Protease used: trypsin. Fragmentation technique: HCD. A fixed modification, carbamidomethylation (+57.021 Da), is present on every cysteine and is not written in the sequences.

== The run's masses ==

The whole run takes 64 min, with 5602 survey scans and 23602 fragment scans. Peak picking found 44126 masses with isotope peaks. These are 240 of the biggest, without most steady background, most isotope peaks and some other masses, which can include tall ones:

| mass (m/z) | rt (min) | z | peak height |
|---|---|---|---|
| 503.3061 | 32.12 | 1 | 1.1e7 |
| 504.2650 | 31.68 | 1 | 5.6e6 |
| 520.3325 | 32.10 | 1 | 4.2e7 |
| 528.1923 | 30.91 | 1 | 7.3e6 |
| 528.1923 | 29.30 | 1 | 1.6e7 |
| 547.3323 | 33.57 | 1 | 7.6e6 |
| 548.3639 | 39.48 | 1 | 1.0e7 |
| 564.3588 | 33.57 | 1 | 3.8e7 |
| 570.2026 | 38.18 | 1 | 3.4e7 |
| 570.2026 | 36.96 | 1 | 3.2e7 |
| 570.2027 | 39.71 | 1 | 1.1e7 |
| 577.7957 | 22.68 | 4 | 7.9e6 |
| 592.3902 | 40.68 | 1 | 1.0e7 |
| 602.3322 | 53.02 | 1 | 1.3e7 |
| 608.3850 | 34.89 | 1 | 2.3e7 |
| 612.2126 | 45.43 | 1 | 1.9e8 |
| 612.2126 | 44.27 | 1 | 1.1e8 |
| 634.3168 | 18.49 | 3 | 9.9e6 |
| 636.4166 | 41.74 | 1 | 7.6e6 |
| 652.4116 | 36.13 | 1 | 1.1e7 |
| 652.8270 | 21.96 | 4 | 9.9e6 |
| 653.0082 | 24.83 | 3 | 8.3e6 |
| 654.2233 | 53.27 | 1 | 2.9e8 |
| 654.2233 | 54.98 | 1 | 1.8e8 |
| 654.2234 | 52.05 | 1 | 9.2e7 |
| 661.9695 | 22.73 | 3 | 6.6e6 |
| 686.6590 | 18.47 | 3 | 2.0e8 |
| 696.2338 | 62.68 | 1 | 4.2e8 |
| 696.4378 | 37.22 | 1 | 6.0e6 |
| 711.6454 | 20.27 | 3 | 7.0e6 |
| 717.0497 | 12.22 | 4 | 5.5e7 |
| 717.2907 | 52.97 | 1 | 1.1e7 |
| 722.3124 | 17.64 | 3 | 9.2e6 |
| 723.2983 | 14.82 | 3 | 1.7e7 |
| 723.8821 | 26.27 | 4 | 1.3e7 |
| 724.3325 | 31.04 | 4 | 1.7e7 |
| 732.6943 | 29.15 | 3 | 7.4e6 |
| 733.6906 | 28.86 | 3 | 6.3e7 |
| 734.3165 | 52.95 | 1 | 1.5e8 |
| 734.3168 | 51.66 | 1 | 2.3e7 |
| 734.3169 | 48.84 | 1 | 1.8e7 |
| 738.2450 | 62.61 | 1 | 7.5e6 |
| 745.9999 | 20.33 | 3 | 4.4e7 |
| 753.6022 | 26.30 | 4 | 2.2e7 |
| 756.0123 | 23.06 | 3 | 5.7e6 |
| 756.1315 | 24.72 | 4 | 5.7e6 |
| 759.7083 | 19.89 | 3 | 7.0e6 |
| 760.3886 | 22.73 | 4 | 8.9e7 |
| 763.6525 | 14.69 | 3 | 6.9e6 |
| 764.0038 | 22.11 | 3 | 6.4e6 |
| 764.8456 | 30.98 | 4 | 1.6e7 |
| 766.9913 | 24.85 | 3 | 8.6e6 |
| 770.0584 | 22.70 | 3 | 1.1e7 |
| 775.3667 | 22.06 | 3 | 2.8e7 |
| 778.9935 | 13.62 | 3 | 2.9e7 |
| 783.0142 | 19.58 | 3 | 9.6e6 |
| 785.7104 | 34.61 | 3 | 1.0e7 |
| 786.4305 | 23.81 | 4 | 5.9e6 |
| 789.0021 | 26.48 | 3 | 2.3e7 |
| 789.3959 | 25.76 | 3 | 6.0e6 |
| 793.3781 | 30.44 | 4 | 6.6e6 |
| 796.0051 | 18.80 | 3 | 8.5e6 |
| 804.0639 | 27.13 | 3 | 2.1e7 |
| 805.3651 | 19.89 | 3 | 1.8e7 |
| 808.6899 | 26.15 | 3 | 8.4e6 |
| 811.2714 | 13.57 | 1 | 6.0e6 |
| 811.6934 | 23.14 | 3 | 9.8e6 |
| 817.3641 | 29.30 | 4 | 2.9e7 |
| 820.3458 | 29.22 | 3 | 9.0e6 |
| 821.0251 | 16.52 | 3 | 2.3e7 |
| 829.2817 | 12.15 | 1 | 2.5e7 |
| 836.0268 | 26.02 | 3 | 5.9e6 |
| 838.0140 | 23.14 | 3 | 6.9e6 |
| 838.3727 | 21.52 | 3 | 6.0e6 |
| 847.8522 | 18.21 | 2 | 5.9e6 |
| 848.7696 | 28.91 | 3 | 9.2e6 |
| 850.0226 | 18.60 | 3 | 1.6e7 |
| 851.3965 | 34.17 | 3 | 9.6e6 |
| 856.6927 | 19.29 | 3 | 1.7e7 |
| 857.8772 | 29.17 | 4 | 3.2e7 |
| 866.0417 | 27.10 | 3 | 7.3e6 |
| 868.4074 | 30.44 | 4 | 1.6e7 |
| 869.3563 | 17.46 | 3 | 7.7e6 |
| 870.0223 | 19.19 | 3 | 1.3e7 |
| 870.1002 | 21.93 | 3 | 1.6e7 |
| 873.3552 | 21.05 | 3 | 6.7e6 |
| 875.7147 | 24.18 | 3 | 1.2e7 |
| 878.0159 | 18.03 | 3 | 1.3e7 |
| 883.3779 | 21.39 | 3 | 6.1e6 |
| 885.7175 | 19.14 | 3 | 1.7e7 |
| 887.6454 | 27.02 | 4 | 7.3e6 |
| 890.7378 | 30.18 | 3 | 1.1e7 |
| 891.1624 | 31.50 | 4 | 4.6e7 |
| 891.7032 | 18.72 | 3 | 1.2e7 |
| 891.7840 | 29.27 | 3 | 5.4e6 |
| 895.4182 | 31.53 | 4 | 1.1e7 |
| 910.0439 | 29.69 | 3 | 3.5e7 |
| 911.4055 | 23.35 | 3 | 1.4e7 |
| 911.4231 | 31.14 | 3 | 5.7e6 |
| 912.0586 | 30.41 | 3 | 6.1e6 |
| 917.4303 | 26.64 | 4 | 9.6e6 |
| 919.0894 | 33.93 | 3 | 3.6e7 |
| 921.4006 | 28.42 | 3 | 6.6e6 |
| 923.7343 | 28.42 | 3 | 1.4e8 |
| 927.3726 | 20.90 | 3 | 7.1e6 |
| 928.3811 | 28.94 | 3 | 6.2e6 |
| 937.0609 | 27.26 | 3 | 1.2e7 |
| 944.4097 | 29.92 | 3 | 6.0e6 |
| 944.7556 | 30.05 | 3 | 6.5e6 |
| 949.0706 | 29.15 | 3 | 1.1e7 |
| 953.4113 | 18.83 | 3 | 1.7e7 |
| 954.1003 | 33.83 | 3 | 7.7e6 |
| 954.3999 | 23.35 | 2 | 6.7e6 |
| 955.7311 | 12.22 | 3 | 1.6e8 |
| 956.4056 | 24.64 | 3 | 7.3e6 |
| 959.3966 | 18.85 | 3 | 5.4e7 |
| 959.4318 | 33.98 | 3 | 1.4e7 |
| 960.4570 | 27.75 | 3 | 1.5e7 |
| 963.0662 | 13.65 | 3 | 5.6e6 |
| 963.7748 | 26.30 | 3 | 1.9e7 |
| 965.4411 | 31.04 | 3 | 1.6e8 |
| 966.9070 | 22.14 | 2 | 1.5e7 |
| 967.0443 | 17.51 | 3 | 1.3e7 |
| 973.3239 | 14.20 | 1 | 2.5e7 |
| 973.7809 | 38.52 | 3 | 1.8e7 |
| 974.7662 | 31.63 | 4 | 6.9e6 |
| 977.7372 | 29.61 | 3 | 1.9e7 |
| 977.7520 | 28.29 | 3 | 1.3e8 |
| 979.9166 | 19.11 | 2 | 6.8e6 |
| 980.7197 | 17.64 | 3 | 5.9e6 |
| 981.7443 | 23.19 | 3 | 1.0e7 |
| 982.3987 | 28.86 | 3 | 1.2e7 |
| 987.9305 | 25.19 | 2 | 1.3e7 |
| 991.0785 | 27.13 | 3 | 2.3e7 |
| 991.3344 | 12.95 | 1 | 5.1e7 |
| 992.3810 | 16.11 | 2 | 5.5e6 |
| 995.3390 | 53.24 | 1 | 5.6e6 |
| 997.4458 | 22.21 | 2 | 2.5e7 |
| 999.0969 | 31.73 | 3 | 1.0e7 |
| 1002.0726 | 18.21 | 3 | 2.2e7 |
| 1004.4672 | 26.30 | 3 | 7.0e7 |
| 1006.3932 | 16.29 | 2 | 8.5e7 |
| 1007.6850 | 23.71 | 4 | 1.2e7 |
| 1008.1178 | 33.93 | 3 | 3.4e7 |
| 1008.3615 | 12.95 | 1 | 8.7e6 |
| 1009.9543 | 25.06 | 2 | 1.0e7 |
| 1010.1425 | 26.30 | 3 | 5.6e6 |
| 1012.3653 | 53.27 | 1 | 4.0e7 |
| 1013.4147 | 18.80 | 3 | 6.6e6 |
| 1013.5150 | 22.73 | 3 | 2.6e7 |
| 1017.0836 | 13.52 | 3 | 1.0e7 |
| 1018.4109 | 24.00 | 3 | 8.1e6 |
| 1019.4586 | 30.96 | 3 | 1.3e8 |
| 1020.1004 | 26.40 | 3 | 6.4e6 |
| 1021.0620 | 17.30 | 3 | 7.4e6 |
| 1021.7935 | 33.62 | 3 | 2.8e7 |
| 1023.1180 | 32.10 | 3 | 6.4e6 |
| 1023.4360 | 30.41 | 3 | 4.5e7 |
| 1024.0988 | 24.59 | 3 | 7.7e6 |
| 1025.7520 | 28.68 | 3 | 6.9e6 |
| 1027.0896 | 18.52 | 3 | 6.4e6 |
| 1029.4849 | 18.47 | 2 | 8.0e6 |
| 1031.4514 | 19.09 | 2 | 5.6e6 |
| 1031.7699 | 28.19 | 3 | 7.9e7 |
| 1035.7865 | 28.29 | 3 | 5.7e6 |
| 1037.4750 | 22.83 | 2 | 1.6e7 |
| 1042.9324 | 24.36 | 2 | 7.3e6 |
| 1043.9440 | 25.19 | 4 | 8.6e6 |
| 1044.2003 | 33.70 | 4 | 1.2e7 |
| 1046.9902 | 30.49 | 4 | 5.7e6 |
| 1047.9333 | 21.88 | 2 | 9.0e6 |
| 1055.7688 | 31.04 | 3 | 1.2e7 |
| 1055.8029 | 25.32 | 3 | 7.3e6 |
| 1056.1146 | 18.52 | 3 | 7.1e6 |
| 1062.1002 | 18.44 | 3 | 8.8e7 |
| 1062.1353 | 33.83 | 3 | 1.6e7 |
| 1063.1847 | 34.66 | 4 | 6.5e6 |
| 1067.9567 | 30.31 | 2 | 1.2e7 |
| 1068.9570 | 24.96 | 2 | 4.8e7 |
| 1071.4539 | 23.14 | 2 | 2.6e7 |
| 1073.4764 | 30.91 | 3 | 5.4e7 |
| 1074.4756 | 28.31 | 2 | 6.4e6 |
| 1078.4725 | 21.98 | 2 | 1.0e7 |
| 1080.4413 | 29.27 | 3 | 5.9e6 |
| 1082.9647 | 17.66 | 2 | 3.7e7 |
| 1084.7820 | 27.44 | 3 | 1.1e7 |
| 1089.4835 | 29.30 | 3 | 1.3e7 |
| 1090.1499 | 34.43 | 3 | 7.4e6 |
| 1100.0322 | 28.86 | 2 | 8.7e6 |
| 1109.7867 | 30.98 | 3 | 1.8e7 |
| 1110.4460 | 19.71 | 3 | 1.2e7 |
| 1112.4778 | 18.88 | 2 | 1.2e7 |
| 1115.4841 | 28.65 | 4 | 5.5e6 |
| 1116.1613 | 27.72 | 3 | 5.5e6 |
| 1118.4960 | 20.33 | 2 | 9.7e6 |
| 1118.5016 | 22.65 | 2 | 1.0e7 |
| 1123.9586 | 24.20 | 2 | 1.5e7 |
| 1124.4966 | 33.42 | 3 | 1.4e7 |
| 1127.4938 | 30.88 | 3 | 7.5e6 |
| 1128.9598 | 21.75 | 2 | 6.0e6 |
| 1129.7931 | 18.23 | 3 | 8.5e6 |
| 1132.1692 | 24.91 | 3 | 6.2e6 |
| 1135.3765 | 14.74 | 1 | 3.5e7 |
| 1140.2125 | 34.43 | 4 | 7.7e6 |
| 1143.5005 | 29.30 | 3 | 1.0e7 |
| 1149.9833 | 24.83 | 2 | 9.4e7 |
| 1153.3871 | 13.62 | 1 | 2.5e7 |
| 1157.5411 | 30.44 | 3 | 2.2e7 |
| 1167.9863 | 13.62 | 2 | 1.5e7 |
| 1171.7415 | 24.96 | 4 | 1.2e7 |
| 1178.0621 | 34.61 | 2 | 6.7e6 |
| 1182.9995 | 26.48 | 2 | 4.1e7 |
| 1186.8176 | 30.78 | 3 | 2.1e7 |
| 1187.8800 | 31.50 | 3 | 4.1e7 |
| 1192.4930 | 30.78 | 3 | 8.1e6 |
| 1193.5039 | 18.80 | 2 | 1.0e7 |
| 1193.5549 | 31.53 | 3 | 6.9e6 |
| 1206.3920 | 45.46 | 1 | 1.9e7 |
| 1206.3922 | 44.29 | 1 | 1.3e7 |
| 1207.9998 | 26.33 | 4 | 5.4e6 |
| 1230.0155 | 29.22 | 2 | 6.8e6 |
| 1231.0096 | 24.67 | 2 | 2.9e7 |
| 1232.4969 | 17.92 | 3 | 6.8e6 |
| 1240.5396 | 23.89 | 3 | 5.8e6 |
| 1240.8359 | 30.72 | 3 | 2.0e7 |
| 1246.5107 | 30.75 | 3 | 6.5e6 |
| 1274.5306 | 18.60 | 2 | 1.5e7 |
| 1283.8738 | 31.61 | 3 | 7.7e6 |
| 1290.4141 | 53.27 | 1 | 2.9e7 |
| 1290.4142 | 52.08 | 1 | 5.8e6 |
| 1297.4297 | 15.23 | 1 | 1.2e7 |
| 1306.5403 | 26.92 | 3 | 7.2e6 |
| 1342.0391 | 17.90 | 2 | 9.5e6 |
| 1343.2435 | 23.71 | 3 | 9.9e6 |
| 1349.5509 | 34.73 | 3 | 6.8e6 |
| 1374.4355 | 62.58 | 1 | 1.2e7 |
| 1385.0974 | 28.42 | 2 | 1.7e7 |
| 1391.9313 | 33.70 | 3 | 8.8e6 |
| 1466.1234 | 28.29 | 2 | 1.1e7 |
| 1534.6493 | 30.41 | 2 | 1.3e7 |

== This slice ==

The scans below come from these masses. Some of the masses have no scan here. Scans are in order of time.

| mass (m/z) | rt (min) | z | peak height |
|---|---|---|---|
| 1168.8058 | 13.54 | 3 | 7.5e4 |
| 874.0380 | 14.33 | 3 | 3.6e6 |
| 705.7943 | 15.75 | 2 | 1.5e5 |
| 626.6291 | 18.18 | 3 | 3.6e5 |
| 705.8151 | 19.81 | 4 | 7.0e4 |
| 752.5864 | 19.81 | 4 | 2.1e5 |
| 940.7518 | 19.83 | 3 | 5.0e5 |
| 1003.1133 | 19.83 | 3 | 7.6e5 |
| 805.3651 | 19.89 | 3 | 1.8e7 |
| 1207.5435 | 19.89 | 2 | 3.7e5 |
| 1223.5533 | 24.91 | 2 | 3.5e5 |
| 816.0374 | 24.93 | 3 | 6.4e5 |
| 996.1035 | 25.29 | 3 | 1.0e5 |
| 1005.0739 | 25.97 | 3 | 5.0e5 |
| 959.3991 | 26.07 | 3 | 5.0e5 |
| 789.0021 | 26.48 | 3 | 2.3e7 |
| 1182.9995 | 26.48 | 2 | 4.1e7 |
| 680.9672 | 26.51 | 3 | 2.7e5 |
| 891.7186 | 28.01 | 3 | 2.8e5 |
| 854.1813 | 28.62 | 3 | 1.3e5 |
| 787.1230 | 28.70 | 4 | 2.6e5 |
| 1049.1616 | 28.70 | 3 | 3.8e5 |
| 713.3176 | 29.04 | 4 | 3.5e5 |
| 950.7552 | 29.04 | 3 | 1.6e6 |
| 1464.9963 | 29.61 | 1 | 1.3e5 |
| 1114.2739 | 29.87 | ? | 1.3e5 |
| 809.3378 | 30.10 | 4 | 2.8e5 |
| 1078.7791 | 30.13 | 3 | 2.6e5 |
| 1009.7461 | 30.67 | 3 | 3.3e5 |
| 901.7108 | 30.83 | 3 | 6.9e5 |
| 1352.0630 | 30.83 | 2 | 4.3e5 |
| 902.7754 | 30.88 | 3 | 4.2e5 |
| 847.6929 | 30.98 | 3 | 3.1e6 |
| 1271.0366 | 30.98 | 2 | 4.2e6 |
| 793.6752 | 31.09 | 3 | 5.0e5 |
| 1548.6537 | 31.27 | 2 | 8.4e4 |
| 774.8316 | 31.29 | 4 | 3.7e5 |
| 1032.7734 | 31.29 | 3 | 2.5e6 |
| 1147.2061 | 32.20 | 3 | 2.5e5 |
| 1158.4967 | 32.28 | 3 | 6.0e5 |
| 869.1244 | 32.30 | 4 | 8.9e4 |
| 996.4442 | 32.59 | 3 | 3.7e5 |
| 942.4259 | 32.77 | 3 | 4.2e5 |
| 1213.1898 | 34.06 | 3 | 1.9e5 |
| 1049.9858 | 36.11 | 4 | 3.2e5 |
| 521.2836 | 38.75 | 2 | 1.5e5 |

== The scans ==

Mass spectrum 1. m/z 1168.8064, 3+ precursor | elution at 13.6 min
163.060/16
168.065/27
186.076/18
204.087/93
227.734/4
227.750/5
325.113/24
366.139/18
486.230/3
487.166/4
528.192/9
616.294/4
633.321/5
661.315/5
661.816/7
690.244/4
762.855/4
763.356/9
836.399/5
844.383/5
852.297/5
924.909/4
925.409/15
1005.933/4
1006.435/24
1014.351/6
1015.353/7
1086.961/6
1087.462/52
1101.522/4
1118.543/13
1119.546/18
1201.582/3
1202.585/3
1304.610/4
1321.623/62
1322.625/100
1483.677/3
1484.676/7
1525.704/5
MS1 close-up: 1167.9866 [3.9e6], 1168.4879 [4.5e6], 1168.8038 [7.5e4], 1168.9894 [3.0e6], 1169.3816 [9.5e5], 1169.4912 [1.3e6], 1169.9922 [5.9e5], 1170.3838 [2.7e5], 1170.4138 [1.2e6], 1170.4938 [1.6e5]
Proposed sequence: no peptide assigned

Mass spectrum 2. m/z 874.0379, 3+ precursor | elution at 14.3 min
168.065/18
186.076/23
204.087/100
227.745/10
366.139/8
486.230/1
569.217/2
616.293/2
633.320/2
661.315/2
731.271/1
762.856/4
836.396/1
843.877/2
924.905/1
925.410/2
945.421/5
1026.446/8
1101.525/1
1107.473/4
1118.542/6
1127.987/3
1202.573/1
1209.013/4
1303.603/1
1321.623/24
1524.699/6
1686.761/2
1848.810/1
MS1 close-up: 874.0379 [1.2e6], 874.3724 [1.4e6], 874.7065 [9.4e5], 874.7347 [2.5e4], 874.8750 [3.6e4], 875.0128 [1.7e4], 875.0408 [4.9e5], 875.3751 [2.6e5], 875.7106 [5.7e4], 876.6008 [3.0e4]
Proposed sequence: unassigned

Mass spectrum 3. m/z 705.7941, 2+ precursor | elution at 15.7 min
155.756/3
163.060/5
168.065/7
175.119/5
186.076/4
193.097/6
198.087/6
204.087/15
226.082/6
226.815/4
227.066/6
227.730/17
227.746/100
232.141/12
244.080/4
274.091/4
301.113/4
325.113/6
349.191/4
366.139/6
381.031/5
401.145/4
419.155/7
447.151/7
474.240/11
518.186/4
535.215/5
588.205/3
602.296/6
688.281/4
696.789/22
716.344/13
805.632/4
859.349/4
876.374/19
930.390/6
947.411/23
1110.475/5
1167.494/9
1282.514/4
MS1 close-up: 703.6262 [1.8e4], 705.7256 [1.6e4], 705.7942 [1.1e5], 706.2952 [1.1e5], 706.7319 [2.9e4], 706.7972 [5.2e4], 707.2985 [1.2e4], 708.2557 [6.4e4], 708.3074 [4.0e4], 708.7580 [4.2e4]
Proposed sequence: QDGYACNQNQGR
P(correct): 99%
Fragment ions: 175.119 (y1), 226.082 (b2-18), 227.066 (b2-17), 232.141 (y2), 301.113 (b3), 447.151 (b4-17), 474.240 (y4), 518.186 (b5-17), 535.215 (b5), 602.296 (y5), 696.789 (precursor-18^2), 716.344 (y6), 859.349 (y7-17), 876.374 (y7), 930.390 (y8-17), 947.411 (y8), 1110.475 (y9), 1167.494 (y10), 1282.514 (y11)

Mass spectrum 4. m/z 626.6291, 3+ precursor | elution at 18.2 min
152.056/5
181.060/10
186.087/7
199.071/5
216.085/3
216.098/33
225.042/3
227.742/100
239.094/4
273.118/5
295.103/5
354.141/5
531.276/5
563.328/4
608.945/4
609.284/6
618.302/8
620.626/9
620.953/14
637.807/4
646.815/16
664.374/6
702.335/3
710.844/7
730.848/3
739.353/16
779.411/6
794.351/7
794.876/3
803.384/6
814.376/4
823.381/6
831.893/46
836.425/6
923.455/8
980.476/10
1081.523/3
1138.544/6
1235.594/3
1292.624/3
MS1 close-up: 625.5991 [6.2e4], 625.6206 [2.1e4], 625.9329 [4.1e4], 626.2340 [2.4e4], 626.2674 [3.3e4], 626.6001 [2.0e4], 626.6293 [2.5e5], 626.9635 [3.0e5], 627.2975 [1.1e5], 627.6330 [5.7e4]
Proposed sequence: SQGQGQGPGTGSGDTYRPK
P(correct): 99%
Fragment ions: 186.087 (int(QG)), 199.071 (b2-17), 216.098 (b2), 273.118 (b3), 563.328 (y4), 618.302 (y12^2), 620.626 (precursor-18^3), 620.953 (precursor-17^3), 637.807 (y13-18^2), 646.815 (y13^2), 664.374 (y5), 702.335 (y14-17^2), 710.844 (y14^2), 730.848 (y15-17^2), 739.353 (y15^2), 779.411 (y6), 794.876 (y16-17^2), 803.384 (y16^2), 823.381 (y17-17^2), 831.893 (y17^2), 836.425 (y7), 923.455 (y8), 980.476 (y9), 1081.523 (y10), 1138.544 (y11), 1235.594 (y12), 1292.624 (y13)

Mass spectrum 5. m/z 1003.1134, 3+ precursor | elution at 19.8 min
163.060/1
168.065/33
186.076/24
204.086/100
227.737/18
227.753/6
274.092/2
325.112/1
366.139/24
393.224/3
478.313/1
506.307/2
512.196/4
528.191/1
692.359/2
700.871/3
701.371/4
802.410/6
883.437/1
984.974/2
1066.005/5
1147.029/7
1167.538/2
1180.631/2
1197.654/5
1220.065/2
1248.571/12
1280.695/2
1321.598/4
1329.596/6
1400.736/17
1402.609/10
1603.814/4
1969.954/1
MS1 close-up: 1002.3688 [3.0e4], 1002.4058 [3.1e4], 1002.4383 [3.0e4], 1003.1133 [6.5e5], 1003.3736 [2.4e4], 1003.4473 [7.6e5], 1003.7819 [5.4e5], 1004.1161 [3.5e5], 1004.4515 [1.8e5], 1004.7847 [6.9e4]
Proposed sequence: VGVHIN(HexNAc5Hex4Fuc1)TTQTK
P(correct): 90%
Fragment ions: 168.065 (oxonium HexNAc-2H2O), 186.076 (oxonium HexNAc-H2O), 204.086 (oxonium HexNAc), 366.139 (oxonium HexHexNAc), 393.224 (b4), 478.313 (a5), 506.307 (b5), 512.196 (oxonium HexHexNAcFuc), 528.191 (oxonium Hex2HexNAc), 692.359 (y6), 700.871 (Y1^2), 701.371 (Y1^2 isotope), 802.410 (Y2^2), 883.437 (Y3^2), 1197.654 (Y0), 1400.736 (Y1), 1603.814 (Y2)

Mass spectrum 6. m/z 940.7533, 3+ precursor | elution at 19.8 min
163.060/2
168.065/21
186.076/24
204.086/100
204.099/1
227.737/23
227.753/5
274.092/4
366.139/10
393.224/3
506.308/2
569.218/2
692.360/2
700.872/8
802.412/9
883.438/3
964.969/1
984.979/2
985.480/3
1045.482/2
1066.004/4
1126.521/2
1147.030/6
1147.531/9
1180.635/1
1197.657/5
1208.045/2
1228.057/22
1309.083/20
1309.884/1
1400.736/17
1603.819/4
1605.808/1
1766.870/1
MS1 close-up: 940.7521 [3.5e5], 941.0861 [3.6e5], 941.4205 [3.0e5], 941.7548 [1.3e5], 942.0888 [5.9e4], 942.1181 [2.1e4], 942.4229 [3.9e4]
Proposed sequence: VGVHIN(HexNAc4Hex5)TTQTK
P(correct): 90%
Fragment ions: 168.065 (oxonium HexNAc-2H2O), 186.076 (oxonium HexNAc-H2O), 204.086 (oxonium HexNAc), 366.139 (oxonium HexHexNAc), 393.224 (b4), 506.308 (b5), 692.360 (y6), 700.872 (Y1^2), 802.412 (Y2^2), 883.438 (Y3^2), 1045.482 (Y5^2), 1197.657 (Y0), 1400.736 (Y1), 1603.819 (Y2)

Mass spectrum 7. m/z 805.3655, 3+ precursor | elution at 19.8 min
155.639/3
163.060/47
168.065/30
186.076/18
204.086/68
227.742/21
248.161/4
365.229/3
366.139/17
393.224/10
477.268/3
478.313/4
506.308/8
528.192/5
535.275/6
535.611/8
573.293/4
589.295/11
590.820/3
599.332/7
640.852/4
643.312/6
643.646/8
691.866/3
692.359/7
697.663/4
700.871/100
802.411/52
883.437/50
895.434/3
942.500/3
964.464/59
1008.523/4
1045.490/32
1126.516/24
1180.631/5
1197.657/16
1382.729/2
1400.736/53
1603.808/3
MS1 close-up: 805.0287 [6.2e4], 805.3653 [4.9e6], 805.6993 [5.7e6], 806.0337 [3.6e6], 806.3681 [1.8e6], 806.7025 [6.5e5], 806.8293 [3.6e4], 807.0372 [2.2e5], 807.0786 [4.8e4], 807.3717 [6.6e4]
Proposed sequence: VGVHIN(HexNAc2Hex5)TTQTK
P(correct): 90%
Fragment ions: 168.065 (oxonium HexNAc-2H2O), 186.076 (oxonium HexNAc-H2O), 204.086 (oxonium HexNAc), 248.161 (y2), 365.229 (a4), 366.139 (oxonium HexHexNAc), 393.224 (b4), 477.268 (y4), 478.313 (a5), 506.308 (b5), 528.192 (oxonium Hex2HexNAc), 535.275 (Y2^3), 535.611 (Y2^3 isotope), 589.295 (Y3^3), 599.332 (Y0^2), 643.312 (Y4^3), 643.646 (Y4^3 isotope), 692.359 (y6), 700.871 (Y1^2), 802.411 (Y2^2), 883.437 (Y3^2), 942.500 (y8), 964.464 (Y4^2), 1045.490 (Y5^2), 1197.657 (Y0), 1400.736 (Y1), 1603.808 (Y2)

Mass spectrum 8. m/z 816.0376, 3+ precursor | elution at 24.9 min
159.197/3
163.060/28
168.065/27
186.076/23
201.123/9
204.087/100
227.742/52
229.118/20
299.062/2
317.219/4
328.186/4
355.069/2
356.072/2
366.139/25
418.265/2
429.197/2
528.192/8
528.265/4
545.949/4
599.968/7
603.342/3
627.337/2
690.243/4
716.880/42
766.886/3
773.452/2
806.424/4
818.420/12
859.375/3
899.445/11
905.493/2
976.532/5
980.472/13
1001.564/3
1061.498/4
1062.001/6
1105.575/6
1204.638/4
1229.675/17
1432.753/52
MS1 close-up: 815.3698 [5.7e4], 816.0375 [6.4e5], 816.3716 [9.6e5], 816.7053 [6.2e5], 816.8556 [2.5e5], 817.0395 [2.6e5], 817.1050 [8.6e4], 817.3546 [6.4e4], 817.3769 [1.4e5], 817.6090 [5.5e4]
Proposed sequence: VEVEAVN(HexNAc2Hex5)ATAVK
P(correct): 90%
Fragment ions: 168.065 (oxonium HexNAc-2H2O), 186.076 (oxonium HexNAc-H2O), 201.123 (a2), 204.087 (oxonium HexNAc), 229.118 (b2), 317.219 (y3), 328.186 (b3), 366.139 (oxonium HexHexNAc), 418.265 (y4), 429.197 (int(EVEA)), 528.192 (oxonium Hex2HexNAc), 528.265 (b5), 545.949 (Y2^3), 599.968 (Y3^3), 603.342 (y6), 627.337 (b6), 716.880 (Y1^2), 773.452 (y8), 818.420 (Y2^2), 899.445 (Y3^2), 980.472 (Y4^2), 1001.564 (y10), 1061.498 (Y5^2), 1062.001 (Y5^2 isotope), 1229.675 (Y0), 1432.753 (Y1)

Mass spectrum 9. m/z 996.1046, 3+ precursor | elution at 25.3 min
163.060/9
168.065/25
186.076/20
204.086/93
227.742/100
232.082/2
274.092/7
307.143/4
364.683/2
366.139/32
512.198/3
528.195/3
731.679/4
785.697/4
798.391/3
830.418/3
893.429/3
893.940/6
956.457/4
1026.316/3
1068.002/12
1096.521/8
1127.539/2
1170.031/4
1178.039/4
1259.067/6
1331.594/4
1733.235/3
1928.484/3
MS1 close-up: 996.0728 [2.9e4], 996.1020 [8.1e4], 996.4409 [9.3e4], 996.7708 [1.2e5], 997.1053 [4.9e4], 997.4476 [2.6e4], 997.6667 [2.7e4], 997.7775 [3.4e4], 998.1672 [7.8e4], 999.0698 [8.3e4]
Proposed sequence: LNQASFHSAPNVN(HexNAc2Hex4Fuc1)VCK
P(correct): 90%
Fragment ions: 168.065 (oxonium HexNAc-2H2O), 186.076 (oxonium HexNAc-H2O), 204.086 (oxonium HexNAc), 307.143 (y2), 366.139 (oxonium HexHexNAc), 512.198 (oxonium HexHexNAcFuc), 528.195 (oxonium Hex2HexNAc), 798.391 (b7), 830.418 (y7), 893.429 (Y0^2), 956.457 (b9), 1068.002 (Y1+Fuc^2), 1096.521 (Y2^2)

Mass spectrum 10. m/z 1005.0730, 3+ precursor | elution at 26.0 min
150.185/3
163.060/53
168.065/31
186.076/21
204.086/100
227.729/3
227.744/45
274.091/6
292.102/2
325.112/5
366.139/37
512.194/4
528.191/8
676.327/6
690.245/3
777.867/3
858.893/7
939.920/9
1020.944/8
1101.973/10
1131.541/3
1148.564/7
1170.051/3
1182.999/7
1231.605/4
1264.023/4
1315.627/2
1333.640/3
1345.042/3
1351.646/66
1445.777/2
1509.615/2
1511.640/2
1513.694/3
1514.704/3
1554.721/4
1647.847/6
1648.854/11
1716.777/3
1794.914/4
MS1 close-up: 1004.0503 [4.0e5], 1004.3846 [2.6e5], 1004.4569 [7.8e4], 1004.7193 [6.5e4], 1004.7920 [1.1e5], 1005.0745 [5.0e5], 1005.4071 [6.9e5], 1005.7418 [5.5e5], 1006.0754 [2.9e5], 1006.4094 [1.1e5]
Proposed sequence: no peptide assigned

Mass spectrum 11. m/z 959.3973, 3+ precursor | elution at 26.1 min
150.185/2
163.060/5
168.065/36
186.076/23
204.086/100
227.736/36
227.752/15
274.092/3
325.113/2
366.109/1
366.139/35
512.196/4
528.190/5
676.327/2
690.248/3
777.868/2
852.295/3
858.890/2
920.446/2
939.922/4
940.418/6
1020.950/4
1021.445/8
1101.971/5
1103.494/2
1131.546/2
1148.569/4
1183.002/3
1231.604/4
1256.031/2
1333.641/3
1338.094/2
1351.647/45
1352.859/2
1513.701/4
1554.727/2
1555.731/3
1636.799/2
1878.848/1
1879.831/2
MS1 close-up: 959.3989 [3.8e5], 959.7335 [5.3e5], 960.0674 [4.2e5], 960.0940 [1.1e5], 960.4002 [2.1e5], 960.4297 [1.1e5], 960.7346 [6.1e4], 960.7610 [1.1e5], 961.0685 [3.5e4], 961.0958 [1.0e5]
Proposed sequence: unknown

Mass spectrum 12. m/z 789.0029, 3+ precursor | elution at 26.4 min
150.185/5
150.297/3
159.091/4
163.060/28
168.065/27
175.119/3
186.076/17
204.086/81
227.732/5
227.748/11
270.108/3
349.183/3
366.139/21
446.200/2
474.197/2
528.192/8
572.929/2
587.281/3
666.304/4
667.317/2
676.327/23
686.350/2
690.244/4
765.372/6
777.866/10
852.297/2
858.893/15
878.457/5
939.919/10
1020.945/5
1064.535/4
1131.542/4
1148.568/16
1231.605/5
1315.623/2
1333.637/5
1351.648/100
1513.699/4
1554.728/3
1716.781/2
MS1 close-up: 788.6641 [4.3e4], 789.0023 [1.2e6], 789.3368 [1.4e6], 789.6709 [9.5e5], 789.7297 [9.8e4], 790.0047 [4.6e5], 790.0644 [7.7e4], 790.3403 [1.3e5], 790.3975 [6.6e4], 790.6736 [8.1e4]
Proposed sequence: GTEWLVN(HexNAc2Hex5)SSR
P(correct): 90%
Fragment ions: 159.091 (imm. W), 168.065 (oxonium HexNAc-2H2O), 175.119 (y1), 186.076 (oxonium HexNAc-H2O), 204.086 (oxonium HexNAc), 270.108 (b3-18), 349.183 (y3), 366.139 (oxonium HexHexNAc), 446.200 (y4-17), 474.197 (b4), 528.192 (oxonium Hex2HexNAc), 572.929 (Y3^3), 587.281 (b5), 676.327 (Y1^2), 686.350 (b6), 777.866 (Y2^2), 858.893 (Y3^2), 939.919 (Y4^2), 1020.945 (Y5^2), 1148.568 (Y0), 1351.648 (Y1), 1554.728 (Y2), 1716.781 (Y3)

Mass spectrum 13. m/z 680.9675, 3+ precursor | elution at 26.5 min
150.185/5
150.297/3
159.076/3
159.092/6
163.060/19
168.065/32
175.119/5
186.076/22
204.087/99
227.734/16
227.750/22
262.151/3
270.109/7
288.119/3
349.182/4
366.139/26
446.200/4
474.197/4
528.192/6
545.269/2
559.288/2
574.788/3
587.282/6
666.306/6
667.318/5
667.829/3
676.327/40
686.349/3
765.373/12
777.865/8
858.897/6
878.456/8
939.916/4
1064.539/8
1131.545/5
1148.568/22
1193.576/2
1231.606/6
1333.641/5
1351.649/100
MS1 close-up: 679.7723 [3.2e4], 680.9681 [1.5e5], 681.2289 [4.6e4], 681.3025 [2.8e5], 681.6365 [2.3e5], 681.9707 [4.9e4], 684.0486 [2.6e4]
Proposed sequence: GTEWLVN(HexNAc2Hex3)SSR
P(correct): 90%
Fragment ions: 159.076 (b2), 159.092 (imm. W), 168.065 (oxonium HexNAc-2H2O), 175.119 (y1), 186.076 (oxonium HexNAc-H2O), 204.087 (oxonium HexNAc), 262.151 (y2), 270.109 (b3-18), 288.119 (b3), 349.182 (y3), 366.139 (oxonium HexHexNAc), 446.200 (y4-17), 474.197 (b4), 528.192 (oxonium Hex2HexNAc), 545.269 (y5-17), 559.288 (a5), 574.788 (Y0^2), 587.282 (b5), 676.327 (Y1^2), 686.349 (b6), 777.865 (Y2^2), 858.897 (Y3^2), 939.916 (Y4^2), 1148.568 (Y0), 1351.649 (Y1)

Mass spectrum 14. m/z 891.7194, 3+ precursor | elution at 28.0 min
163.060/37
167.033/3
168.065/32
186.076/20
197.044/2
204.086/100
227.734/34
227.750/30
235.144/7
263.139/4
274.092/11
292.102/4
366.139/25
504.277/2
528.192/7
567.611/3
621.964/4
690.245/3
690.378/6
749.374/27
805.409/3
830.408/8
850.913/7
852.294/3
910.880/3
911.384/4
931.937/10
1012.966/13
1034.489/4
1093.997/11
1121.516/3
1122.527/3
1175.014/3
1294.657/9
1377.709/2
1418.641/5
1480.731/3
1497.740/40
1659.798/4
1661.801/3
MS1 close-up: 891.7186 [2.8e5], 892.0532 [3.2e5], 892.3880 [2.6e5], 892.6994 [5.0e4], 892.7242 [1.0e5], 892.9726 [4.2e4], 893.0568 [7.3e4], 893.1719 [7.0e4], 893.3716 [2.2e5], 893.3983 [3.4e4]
Proposed sequence: VYINDSVELSR plus an N-glycan near 1378 Da; its composition is open
P(correct): 90%
Fragment ions: 168.065 (oxonium HexNAc-2H2O), 186.076 (oxonium HexNAc-H2O), 204.086 (oxonium HexNAc), 235.144 (a2), 263.139 (b2), 366.139 (oxonium HexHexNAc), 504.277 (y4), 528.192 (oxonium Hex2HexNAc), 567.611 (Y2^3), 690.378 (y6), 749.374 (Y1^2), 805.409 (y7), 850.913 (Y2^2), 931.937 (Y3^2), 1012.966 (Y4^2), 1093.997 (Y5^2), 1294.657 (Y0), 1497.740 (Y1)

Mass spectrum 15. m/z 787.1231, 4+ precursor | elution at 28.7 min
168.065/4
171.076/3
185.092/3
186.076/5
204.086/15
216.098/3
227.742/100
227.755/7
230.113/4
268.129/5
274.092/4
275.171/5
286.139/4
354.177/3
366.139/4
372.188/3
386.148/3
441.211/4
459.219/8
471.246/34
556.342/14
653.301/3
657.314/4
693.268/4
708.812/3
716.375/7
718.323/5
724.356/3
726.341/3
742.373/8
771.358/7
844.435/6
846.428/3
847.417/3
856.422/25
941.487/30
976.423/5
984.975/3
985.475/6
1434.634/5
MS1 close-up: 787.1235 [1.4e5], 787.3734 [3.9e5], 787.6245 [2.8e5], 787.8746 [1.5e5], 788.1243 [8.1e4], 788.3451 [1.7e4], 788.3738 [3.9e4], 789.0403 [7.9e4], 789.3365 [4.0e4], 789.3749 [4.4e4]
Proposed sequence: AATQSPSVSSSSSGAEPSTLGGGGGSPGACPALGAK
P(correct): 90%
Fragment ions: 185.092 (int(SP)), 216.098 (int(QS)), 230.113 (int(TQ)), 268.129 (int(PST-18)), 275.171 (y3), 286.139 (int(PST)), 354.177 (b4-18), 372.188 (b4), 386.148 (int(PGAC)), 441.211 (b5-18), 459.219 (b5), 471.246 (y10^2), 556.342 (y6), 657.314 (y16^2), 716.375 (y7), 724.356 (b8-18), 726.341 (y33^4), 742.373 (b8), 844.435 (y9), 847.417 (y20-18^2), 856.422 (y20^2), 941.487 (y10), 984.975 (y23^2), 985.475 (y23^2 isotope), 1434.634 (b16)

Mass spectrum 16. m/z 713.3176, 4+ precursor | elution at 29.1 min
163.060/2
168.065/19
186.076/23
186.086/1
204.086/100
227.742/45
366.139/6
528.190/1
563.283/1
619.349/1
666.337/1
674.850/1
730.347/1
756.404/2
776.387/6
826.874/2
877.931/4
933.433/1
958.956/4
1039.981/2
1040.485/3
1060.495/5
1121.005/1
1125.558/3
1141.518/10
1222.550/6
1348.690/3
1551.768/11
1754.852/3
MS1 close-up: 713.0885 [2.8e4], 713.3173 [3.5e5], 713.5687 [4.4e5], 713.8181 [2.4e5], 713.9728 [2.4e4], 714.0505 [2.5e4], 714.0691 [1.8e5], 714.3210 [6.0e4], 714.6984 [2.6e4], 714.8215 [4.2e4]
Proposed sequence: TN(HexNAc5Hex3)YTLHVIEMK
P(correct): 90%
Fragment ions: 168.065 (oxonium HexNAc-2H2O), 186.076 (oxonium HexNAc-H2O), 204.086 (oxonium HexNAc), 366.139 (oxonium HexHexNAc), 528.190 (oxonium Hex2HexNAc), 619.349 (y5), 674.850 (Y0^2), 730.347 (b6), 756.404 (y6), 776.387 (Y1^2), 877.931 (Y2^2), 958.956 (Y3^2), 1039.981 (Y4^2), 1040.485 (Y4^2 isotope), 1121.005 (Y5^2), 1348.690 (Y0), 1551.768 (Y1), 1754.852 (Y2)

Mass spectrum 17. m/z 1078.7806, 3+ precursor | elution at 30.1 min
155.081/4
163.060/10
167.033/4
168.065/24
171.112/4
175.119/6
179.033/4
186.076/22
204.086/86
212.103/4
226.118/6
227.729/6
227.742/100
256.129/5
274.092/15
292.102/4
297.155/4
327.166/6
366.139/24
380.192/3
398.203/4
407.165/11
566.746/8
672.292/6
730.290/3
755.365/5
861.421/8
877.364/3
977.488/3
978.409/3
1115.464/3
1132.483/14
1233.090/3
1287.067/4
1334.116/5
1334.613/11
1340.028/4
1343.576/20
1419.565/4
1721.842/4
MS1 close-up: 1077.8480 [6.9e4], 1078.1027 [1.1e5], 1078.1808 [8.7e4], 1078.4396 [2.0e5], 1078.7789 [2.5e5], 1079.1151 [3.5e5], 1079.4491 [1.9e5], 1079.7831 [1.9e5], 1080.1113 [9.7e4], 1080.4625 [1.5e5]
Proposed sequence: TPGAAASGAAASSN(deam)DGNCGCLPNPGTFEECHR
P(correct): 40%
Other possibilities: TPGAAASGAAASSNDGN(deam)CGCLPNPGTFEECHR, probability 40%
Fragment ions, taking the likeliest candidate: 171.112 (a2), 175.119 (y1), 226.118 (int(PGA)), 256.129 (b3), 297.155 (int(PGAA)), 327.166 (b4), 380.192 (b5-18), 398.203 (b5), 566.746 (y9^2), 672.292 (y11^2), 730.290 (y5), 755.365 (b10), 877.364 (y6), 978.409 (y7), 1115.464 (y9-17), 1132.483 (y9), 1340.028 (y25^2), 1343.576 (y11)

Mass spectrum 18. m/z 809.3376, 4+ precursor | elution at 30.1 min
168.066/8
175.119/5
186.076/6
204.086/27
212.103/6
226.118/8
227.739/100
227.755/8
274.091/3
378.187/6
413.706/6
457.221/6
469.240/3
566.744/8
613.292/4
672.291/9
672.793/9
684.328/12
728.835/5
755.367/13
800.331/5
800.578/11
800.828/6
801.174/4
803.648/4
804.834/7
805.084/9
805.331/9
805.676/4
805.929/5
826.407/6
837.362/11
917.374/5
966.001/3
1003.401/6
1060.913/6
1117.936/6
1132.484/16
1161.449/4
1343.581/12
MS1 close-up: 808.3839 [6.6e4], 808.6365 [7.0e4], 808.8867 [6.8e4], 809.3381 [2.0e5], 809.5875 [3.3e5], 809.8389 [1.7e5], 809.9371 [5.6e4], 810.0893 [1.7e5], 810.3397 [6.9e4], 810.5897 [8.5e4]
Proposed sequence: TPGAAASGAAASSNDGN(deam)CGCLPNPGTFEECHR
P(correct): 85%
Fragment ions: 175.119 (y1), 212.103 (int(PN)), 226.118 (int(PGA)), 469.240 (b6), 566.744 (y9^2), 613.292 (b8), 672.291 (y11^2), 672.793 (y11^2 isotope), 684.328 (b9), 728.835 (y12^2), 755.367 (b10), 800.331 (y13-17^2), 800.828 (y13-17^2 isotope), 803.648 (y21^3), 804.834 (precursor-18^4), 805.084 (precursor-17^4), 805.331 (precursor-17^4 isotope), 826.407 (b11), 837.362 (y14^2), 917.374 (y15^2), 1003.401 (y17^2), 1060.913 (y18^2), 1117.936 (y19^2), 1132.484 (y9), 1161.449 (y20^2), 1343.581 (y11)

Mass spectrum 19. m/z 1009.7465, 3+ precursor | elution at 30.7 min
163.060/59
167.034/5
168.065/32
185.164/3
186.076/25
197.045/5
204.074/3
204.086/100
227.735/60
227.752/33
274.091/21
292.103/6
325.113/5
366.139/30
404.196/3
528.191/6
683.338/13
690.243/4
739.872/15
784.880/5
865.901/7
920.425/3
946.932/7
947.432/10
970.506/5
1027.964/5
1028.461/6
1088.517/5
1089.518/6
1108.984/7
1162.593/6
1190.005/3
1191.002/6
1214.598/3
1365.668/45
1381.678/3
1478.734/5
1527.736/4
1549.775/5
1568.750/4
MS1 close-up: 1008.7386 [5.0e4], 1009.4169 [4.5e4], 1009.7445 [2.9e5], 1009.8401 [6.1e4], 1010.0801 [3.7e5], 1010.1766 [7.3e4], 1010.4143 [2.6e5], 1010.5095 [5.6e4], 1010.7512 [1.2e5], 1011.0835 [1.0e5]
Proposed sequence: none found

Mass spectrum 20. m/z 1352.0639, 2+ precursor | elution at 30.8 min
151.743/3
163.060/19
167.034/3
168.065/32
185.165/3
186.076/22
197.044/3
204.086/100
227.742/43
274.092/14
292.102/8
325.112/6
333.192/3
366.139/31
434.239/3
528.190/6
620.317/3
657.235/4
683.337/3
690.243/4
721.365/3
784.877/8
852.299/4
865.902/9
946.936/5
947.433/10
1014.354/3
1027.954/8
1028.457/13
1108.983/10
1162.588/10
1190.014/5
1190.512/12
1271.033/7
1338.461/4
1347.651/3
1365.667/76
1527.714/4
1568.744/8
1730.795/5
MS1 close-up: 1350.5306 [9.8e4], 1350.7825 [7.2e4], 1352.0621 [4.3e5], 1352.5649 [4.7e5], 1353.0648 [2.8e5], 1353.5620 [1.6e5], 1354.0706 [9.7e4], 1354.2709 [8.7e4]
Proposed sequence: VINDTWTWK, glycosylated (about 1541 Da of glycan, composition uncertain)
P(correct): 90%
Fragment ions: 168.065 (oxonium HexNAc-2H2O), 185.165 (a2), 186.076 (oxonium HexNAc-H2O), 204.086 (oxonium HexNAc), 333.192 (y2), 366.139 (oxonium HexHexNAc), 434.239 (y3), 528.190 (oxonium Hex2HexNAc), 620.317 (y4), 683.337 (Y1^2), 721.365 (y5), 784.877 (Y2^2), 865.902 (Y3^2), 946.936 (Y4^2), 947.433 (Y4^2 isotope), 1027.954 (Y5^2), 1028.457 (Y5^2 isotope), 1162.588 (Y0), 1365.667 (Y1), 1568.744 (Y2), 1730.795 (Y3)

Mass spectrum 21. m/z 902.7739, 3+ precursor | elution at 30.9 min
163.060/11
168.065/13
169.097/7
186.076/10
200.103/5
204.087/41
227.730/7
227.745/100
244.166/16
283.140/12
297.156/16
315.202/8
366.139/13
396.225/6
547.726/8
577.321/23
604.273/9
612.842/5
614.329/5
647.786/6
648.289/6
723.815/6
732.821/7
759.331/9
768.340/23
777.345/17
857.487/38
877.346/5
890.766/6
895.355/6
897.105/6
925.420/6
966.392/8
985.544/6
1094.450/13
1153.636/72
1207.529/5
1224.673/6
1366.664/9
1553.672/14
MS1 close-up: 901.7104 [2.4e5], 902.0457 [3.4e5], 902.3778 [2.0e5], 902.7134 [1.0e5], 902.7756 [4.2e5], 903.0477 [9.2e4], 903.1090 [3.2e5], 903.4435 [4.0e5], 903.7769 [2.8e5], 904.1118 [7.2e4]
Proposed sequence: EEEAHGGGQAQLSSTAPAQPGQLFAPK
P(correct): 90%
Fragment ions: 169.097 (int(AP)), 200.103 (int(QA)), 244.166 (y2), 283.140 (int(QPG)), 297.156 (int(PAQ)), 315.202 (y3), 396.225 (int(PGQL)), 547.726 (b11^2), 577.321 (y11^2), 604.273 (b12^2), 612.842 (y12^2), 614.329 (int(PGQLFA)), 647.786 (b13^2), 648.289 (b13^2 isotope), 732.821 (b15-18^2), 768.340 (b16-18^2), 777.345 (b16^2), 857.487 (y8), 877.346 (b9-18), 895.355 (b9), 897.105 (precursor-17^3), 925.420 (b19^2), 966.392 (b10), 985.544 (y9), 1094.450 (b11), 1153.636 (y11), 1207.529 (b12), 1224.673 (y12), 1553.672 (b16)

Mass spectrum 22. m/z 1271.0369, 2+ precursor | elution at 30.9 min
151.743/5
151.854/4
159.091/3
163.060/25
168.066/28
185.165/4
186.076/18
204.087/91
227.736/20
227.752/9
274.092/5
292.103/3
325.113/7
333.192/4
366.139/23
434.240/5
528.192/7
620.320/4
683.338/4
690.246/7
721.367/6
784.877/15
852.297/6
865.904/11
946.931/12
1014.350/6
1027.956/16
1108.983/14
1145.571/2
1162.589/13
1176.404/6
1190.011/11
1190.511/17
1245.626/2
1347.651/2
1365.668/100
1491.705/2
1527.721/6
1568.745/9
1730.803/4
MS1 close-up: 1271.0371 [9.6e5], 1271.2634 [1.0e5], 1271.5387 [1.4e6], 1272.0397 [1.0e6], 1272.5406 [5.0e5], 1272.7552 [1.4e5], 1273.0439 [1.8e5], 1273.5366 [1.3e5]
Proposed sequence: VINDTWTWK, glycosylated (about 1378 Da of glycan, composition uncertain)
P(correct): 90%
Fragment ions: 159.091 (imm. W), 168.066 (oxonium HexNAc-2H2O), 185.165 (a2), 186.076 (oxonium HexNAc-H2O), 204.087 (oxonium HexNAc), 333.192 (y2), 366.139 (oxonium HexHexNAc), 434.240 (y3), 528.192 (oxonium Hex2HexNAc), 620.320 (y4), 683.338 (Y1^2), 721.367 (y5), 784.877 (Y2^2), 865.904 (Y3^2), 946.931 (Y4^2), 1027.956 (Y5^2), 1162.589 (Y0), 1365.668 (Y1), 1568.745 (Y2), 1730.803 (Y3)

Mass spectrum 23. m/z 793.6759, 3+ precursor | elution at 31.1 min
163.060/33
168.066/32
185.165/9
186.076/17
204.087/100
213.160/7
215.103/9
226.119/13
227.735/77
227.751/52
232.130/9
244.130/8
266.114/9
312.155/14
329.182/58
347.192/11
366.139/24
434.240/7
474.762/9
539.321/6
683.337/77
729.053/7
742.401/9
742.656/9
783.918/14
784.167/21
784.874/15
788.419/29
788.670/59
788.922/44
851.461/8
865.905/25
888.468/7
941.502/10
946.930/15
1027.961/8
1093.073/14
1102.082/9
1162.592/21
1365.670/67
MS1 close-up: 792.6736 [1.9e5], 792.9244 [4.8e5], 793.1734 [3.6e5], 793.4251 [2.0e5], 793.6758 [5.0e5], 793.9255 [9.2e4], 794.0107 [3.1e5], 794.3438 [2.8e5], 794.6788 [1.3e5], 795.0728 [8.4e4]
Proposed sequence: VIN(HexNAc2Hex5)DTWTWK
P(correct): 90%
Fragment ions: 168.066 (oxonium HexNAc-2H2O), 185.165 (a2), 186.076 (oxonium HexNAc-H2O), 204.087 (oxonium HexNAc), 213.160 (b2), 366.139 (oxonium HexHexNAc), 434.240 (y3), 683.337 (Y1^2), 784.874 (Y2^2), 865.905 (Y3^2), 946.930 (Y4^2), 1027.961 (Y5^2), 1162.592 (Y0), 1365.670 (Y1)

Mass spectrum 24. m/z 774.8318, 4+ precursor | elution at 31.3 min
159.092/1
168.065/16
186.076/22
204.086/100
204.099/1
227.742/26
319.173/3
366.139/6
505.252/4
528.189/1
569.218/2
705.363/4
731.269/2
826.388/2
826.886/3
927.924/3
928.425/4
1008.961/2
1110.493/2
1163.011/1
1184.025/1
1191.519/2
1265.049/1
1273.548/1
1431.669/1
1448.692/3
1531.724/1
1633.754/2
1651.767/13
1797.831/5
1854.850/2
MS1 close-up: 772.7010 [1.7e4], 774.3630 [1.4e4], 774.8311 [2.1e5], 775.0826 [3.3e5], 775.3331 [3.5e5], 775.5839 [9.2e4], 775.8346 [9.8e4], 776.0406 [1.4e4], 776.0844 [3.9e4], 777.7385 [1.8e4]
Proposed sequence: ETWNN(HexNAc5Hex3Fuc1)VTVWGSR
P(correct): 90%
Fragment ions: 159.092 (imm. W), 168.065 (oxonium HexNAc-2H2O), 186.076 (oxonium HexNAc-H2O), 204.086 (oxonium HexNAc), 319.173 (y3), 366.139 (oxonium HexHexNAc), 505.252 (y4), 528.189 (oxonium Hex2HexNAc), 705.363 (y6), 826.388 (Y1^2), 826.886 (Y1^2 isotope), 927.924 (Y2^2), 928.425 (Y2^2 isotope), 1008.961 (Y3^2), 1448.692 (Y0), 1651.767 (Y1), 1797.831 (Y1+Fuc), 1854.850 (Y2)

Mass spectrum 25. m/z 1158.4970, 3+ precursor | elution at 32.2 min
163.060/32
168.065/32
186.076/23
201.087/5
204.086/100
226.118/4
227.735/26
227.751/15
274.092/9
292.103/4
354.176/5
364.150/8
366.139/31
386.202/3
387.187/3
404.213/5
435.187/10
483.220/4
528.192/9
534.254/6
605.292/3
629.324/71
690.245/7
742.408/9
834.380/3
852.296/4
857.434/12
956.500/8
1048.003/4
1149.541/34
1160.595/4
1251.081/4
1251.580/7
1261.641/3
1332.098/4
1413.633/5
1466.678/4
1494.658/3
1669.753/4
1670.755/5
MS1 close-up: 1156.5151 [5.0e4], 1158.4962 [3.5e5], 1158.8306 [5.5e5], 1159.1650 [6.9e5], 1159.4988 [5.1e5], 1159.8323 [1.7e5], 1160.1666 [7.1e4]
Proposed sequence: AEYAVANDTGFVDIPQQEK plus an N-glycan near 1378 Da; its composition is open
P(correct): 90%
Fragment ions: 168.065 (oxonium HexNAc-2H2O), 186.076 (oxonium HexNAc-H2O), 201.087 (b2), 204.086 (oxonium HexNAc), 226.118 (int(PQ)), 354.176 (int(PQQ)), 364.150 (b3), 366.139 (oxonium HexHexNAc), 386.202 (y3-18), 387.187 (y3-17), 404.213 (y3), 435.187 (b4), 483.220 (int(PQQE)), 528.192 (oxonium Hex2HexNAc), 534.254 (b5), 605.292 (b6), 629.324 (y5), 742.408 (y6), 857.434 (y7), 956.500 (y8), 1048.003 (Y0^2), 1149.541 (Y1^2), 1160.595 (y10), 1251.081 (Y2^2), 1251.580 (Y2^2 isotope), 1261.641 (y11), 1332.098 (Y3^2), 1466.678 (b14)

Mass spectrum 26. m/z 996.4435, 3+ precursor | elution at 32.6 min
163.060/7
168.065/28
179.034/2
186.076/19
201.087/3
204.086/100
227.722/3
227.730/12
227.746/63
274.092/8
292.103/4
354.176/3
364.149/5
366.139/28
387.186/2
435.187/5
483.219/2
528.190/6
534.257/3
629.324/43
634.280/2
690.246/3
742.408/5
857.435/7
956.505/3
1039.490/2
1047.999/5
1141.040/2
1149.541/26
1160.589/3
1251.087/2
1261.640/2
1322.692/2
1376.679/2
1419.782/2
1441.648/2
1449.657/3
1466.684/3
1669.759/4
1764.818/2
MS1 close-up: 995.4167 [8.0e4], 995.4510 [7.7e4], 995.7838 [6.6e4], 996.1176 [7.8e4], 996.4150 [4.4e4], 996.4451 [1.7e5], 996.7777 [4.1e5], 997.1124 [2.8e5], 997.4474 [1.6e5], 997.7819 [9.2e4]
Proposed sequence: AEYAVANDTGFVDIPQQEK plus an N-glycan near 892 Da; its composition is open
P(correct): 90%
Fragment ions: 168.065 (oxonium HexNAc-2H2O), 186.076 (oxonium HexNAc-H2O), 201.087 (b2), 204.086 (oxonium HexNAc), 354.176 (int(PQQ)), 364.149 (b3), 366.139 (oxonium HexHexNAc), 387.186 (y3-17), 435.187 (b4), 483.219 (int(PQQE)), 528.190 (oxonium Hex2HexNAc), 534.257 (b5), 629.324 (y5), 742.408 (y6), 857.435 (y7), 956.505 (y8), 1047.999 (Y0^2), 1149.541 (Y1^2), 1160.589 (y10), 1251.087 (Y2^2), 1261.640 (y11), 1376.679 (y12), 1449.657 (b14-17), 1466.684 (b14)

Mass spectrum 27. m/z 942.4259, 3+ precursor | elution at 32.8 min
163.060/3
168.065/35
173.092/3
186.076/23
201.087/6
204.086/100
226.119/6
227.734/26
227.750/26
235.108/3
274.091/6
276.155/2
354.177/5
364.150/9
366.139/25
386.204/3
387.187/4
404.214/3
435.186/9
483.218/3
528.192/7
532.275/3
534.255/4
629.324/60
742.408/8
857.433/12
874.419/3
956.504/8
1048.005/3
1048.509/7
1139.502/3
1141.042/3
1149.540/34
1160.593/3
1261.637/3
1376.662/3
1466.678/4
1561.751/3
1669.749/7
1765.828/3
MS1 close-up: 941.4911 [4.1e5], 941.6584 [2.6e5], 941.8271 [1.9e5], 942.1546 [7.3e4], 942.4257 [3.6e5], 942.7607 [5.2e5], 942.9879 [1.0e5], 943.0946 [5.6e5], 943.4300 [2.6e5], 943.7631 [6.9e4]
Proposed sequence: AEYAVANDTGFVDIPQQEK plus an N-glycan near 730 Da; its composition is open
P(correct): 90%
Fragment ions: 168.065 (oxonium HexNAc-2H2O), 173.092 (a2), 186.076 (oxonium HexNAc-H2O), 201.087 (b2), 204.086 (oxonium HexNAc), 226.119 (int(PQ)), 235.108 (int(YA)), 276.155 (y2), 354.177 (int(PQQ)), 364.150 (b3), 366.139 (oxonium HexHexNAc), 386.204 (y3-18), 387.187 (y3-17), 404.214 (y3), 435.186 (b4), 483.218 (int(PQQE)), 528.192 (oxonium Hex2HexNAc), 532.275 (y4), 534.255 (b5), 629.324 (y5), 742.408 (y6), 857.433 (y7), 956.504 (y8), 1048.005 (Y0^2), 1048.509 (Y0^2 isotope), 1139.502 (b11), 1149.540 (Y1^2), 1160.593 (y10), 1261.637 (y11), 1376.662 (y12), 1466.678 (b14), 1561.751 (y14)

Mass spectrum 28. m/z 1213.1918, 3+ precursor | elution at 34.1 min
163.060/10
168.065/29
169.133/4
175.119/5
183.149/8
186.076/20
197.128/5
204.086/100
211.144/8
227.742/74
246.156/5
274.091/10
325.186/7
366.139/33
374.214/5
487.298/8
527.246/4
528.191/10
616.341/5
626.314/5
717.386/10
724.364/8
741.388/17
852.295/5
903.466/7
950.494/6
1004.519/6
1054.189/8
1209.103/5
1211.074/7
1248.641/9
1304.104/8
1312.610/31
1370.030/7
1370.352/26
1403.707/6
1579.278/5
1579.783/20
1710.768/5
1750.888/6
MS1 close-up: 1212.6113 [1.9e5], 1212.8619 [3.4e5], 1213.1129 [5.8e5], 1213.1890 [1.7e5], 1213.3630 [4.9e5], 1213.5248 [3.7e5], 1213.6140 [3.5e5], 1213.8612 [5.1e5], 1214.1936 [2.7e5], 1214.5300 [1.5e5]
Proposed sequence: QLEEATEITCNQTWTELQAR with an N-glycan of about 1216 Da, composition not settled
P(correct): 90%
Fragment ions: 168.065 (oxonium HexNAc-2H2O), 175.119 (y1), 186.076 (oxonium HexNAc-H2O), 204.086 (oxonium HexNAc), 246.156 (y2), 366.139 (oxonium HexHexNAc), 374.214 (y3), 487.298 (y4), 528.191 (oxonium Hex2HexNAc), 616.341 (y5), 717.386 (y6), 903.466 (y7), 1004.519 (y8), 1211.074 (Y0^2), 1312.610 (Y1^2)

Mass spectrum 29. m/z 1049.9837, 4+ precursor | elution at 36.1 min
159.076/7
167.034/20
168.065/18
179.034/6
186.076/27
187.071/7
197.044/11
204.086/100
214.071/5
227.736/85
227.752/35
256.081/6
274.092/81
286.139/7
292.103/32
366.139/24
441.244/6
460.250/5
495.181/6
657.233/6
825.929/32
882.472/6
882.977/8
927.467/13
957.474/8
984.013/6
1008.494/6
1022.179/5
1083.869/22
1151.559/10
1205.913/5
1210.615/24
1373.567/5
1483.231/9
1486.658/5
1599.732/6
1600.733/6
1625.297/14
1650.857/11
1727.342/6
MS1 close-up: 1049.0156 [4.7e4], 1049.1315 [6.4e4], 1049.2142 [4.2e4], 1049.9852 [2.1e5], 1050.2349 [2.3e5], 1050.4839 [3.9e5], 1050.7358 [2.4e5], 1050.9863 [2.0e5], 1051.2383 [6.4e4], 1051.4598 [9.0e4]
Proposed sequence: not identified

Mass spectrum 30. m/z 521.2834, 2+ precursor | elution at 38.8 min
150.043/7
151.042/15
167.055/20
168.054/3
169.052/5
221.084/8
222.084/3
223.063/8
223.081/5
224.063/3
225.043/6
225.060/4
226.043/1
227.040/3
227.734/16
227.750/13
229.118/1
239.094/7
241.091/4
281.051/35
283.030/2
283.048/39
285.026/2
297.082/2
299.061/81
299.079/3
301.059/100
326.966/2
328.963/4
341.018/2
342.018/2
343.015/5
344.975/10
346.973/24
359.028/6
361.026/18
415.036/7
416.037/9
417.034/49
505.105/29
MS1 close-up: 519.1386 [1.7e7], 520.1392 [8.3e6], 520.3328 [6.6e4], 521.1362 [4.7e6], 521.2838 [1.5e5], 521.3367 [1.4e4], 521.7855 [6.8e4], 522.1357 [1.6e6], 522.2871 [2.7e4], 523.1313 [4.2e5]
Proposed sequence: LDLVSYFGK
P(correct): 60%
Fragment ions: 229.118 (b2)

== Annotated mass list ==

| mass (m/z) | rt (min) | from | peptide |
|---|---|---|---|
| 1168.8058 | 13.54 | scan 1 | not assigned |
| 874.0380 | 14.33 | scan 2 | not assigned |
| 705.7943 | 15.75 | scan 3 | QDGYACNQNQGR |
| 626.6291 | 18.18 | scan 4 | SQGQGQGPGTGSGDTYRPK |
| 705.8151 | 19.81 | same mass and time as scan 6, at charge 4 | VGVHIN(HexNAc4Hex5)TTQTK |
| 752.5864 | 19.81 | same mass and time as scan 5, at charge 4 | VGVHIN(HexNAc5Hex4Fuc1)TTQTK |
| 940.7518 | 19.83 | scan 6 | VGVHIN(HexNAc4Hex5)TTQTK |
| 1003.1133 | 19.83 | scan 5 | VGVHIN(HexNAc5Hex4Fuc1)TTQTK |
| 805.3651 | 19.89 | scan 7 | VGVHIN(HexNAc2Hex5)TTQTK |
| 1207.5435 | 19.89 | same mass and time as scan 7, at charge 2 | VGVHIN(HexNAc2Hex5)TTQTK |
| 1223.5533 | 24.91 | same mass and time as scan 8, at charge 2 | VEVEAVN(HexNAc2Hex5)ATAVK |
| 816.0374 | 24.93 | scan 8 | VEVEAVN(HexNAc2Hex5)ATAVK |
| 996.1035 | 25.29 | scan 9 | LNQASFHSAPNVN(HexNAc2Hex4Fuc1)VCK |
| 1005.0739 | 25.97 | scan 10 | not assigned |
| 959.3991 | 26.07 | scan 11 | not assigned |
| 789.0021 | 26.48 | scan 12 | GTEWLVN(HexNAc2Hex5)SSR |
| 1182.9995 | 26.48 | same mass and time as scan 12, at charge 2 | GTEWLVN(HexNAc2Hex5)SSR |
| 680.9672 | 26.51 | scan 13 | GTEWLVN(HexNAc2Hex3)SSR |
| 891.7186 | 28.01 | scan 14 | VYINDSVELSR with an N-glycan of about 1378 Da, composition not settled |
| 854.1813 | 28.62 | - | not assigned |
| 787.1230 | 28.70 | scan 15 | AATQSPSVSSSSSGAEPSTLGGGGGSPGACPALGAK |
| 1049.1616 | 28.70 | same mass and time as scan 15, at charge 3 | AATQSPSVSSSSSGAEPSTLGGGGGSPGACPALGAK |
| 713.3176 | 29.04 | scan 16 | TN(HexNAc5Hex3)YTLHVIEMK |
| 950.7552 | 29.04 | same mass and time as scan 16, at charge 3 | TN(HexNAc5Hex3)YTLHVIEMK |
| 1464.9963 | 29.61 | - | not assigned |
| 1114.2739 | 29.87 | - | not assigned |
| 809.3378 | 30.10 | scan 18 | TPGAAASGAAASSNDGN(deam)CGCLPNPGTFEECHR |
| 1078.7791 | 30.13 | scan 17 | TPGAAASGAAASSN(deam)DGNCGCLPNPGTFEECHR (only a guess) |
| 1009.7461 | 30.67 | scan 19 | not assigned |
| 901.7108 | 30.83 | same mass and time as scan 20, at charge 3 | VINDTWTWK, glycosylated (about 1541 Da of glycan, composition uncertain) |
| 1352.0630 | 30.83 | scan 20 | VINDTWTWK carrying about 1541 Da of N-glycan of unsettled composition |
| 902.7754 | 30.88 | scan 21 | EEEAHGGGQAQLSSTAPAQPGQLFAPK |
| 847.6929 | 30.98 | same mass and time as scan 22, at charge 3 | VINDTWTWK, glycosylated (about 1378 Da of glycan, composition uncertain) |
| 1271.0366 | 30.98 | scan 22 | VINDTWTWK carrying about 1378 Da of N-glycan of unsettled composition |
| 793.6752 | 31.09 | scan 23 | VIN(HexNAc2Hex5)DTWTWK |
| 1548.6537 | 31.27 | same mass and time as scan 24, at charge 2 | ETWNN(HexNAc5Hex3Fuc1)VTVWGSR |
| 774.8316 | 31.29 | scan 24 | ETWNN(HexNAc5Hex3Fuc1)VTVWGSR |
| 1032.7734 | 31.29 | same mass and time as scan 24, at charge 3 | ETWNN(HexNAc5Hex3Fuc1)VTVWGSR |
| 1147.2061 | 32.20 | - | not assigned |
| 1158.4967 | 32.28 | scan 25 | AEYAVANDTGFVDIPQQEK carrying about 1378 Da of N-glycan of unsettled composition |
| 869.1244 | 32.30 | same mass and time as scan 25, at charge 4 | AEYAVANDTGFVDIPQQEK, glycosylated (about 1378 Da of glycan, composition uncertain) |
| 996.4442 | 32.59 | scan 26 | AEYAVANDTGFVDIPQQEK, glycosylated (about 892 Da of glycan, composition uncertain) |
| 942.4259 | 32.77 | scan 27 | AEYAVANDTGFVDIPQQEK with an N-glycan of about 730 Da, composition not settled |
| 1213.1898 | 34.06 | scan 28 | QLEEATEITCNQTWTELQAR carrying about 1216 Da of N-glycan of unsettled composition |
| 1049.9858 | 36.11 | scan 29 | not assigned |
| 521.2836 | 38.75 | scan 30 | LDLVSYFGK (uncertain) |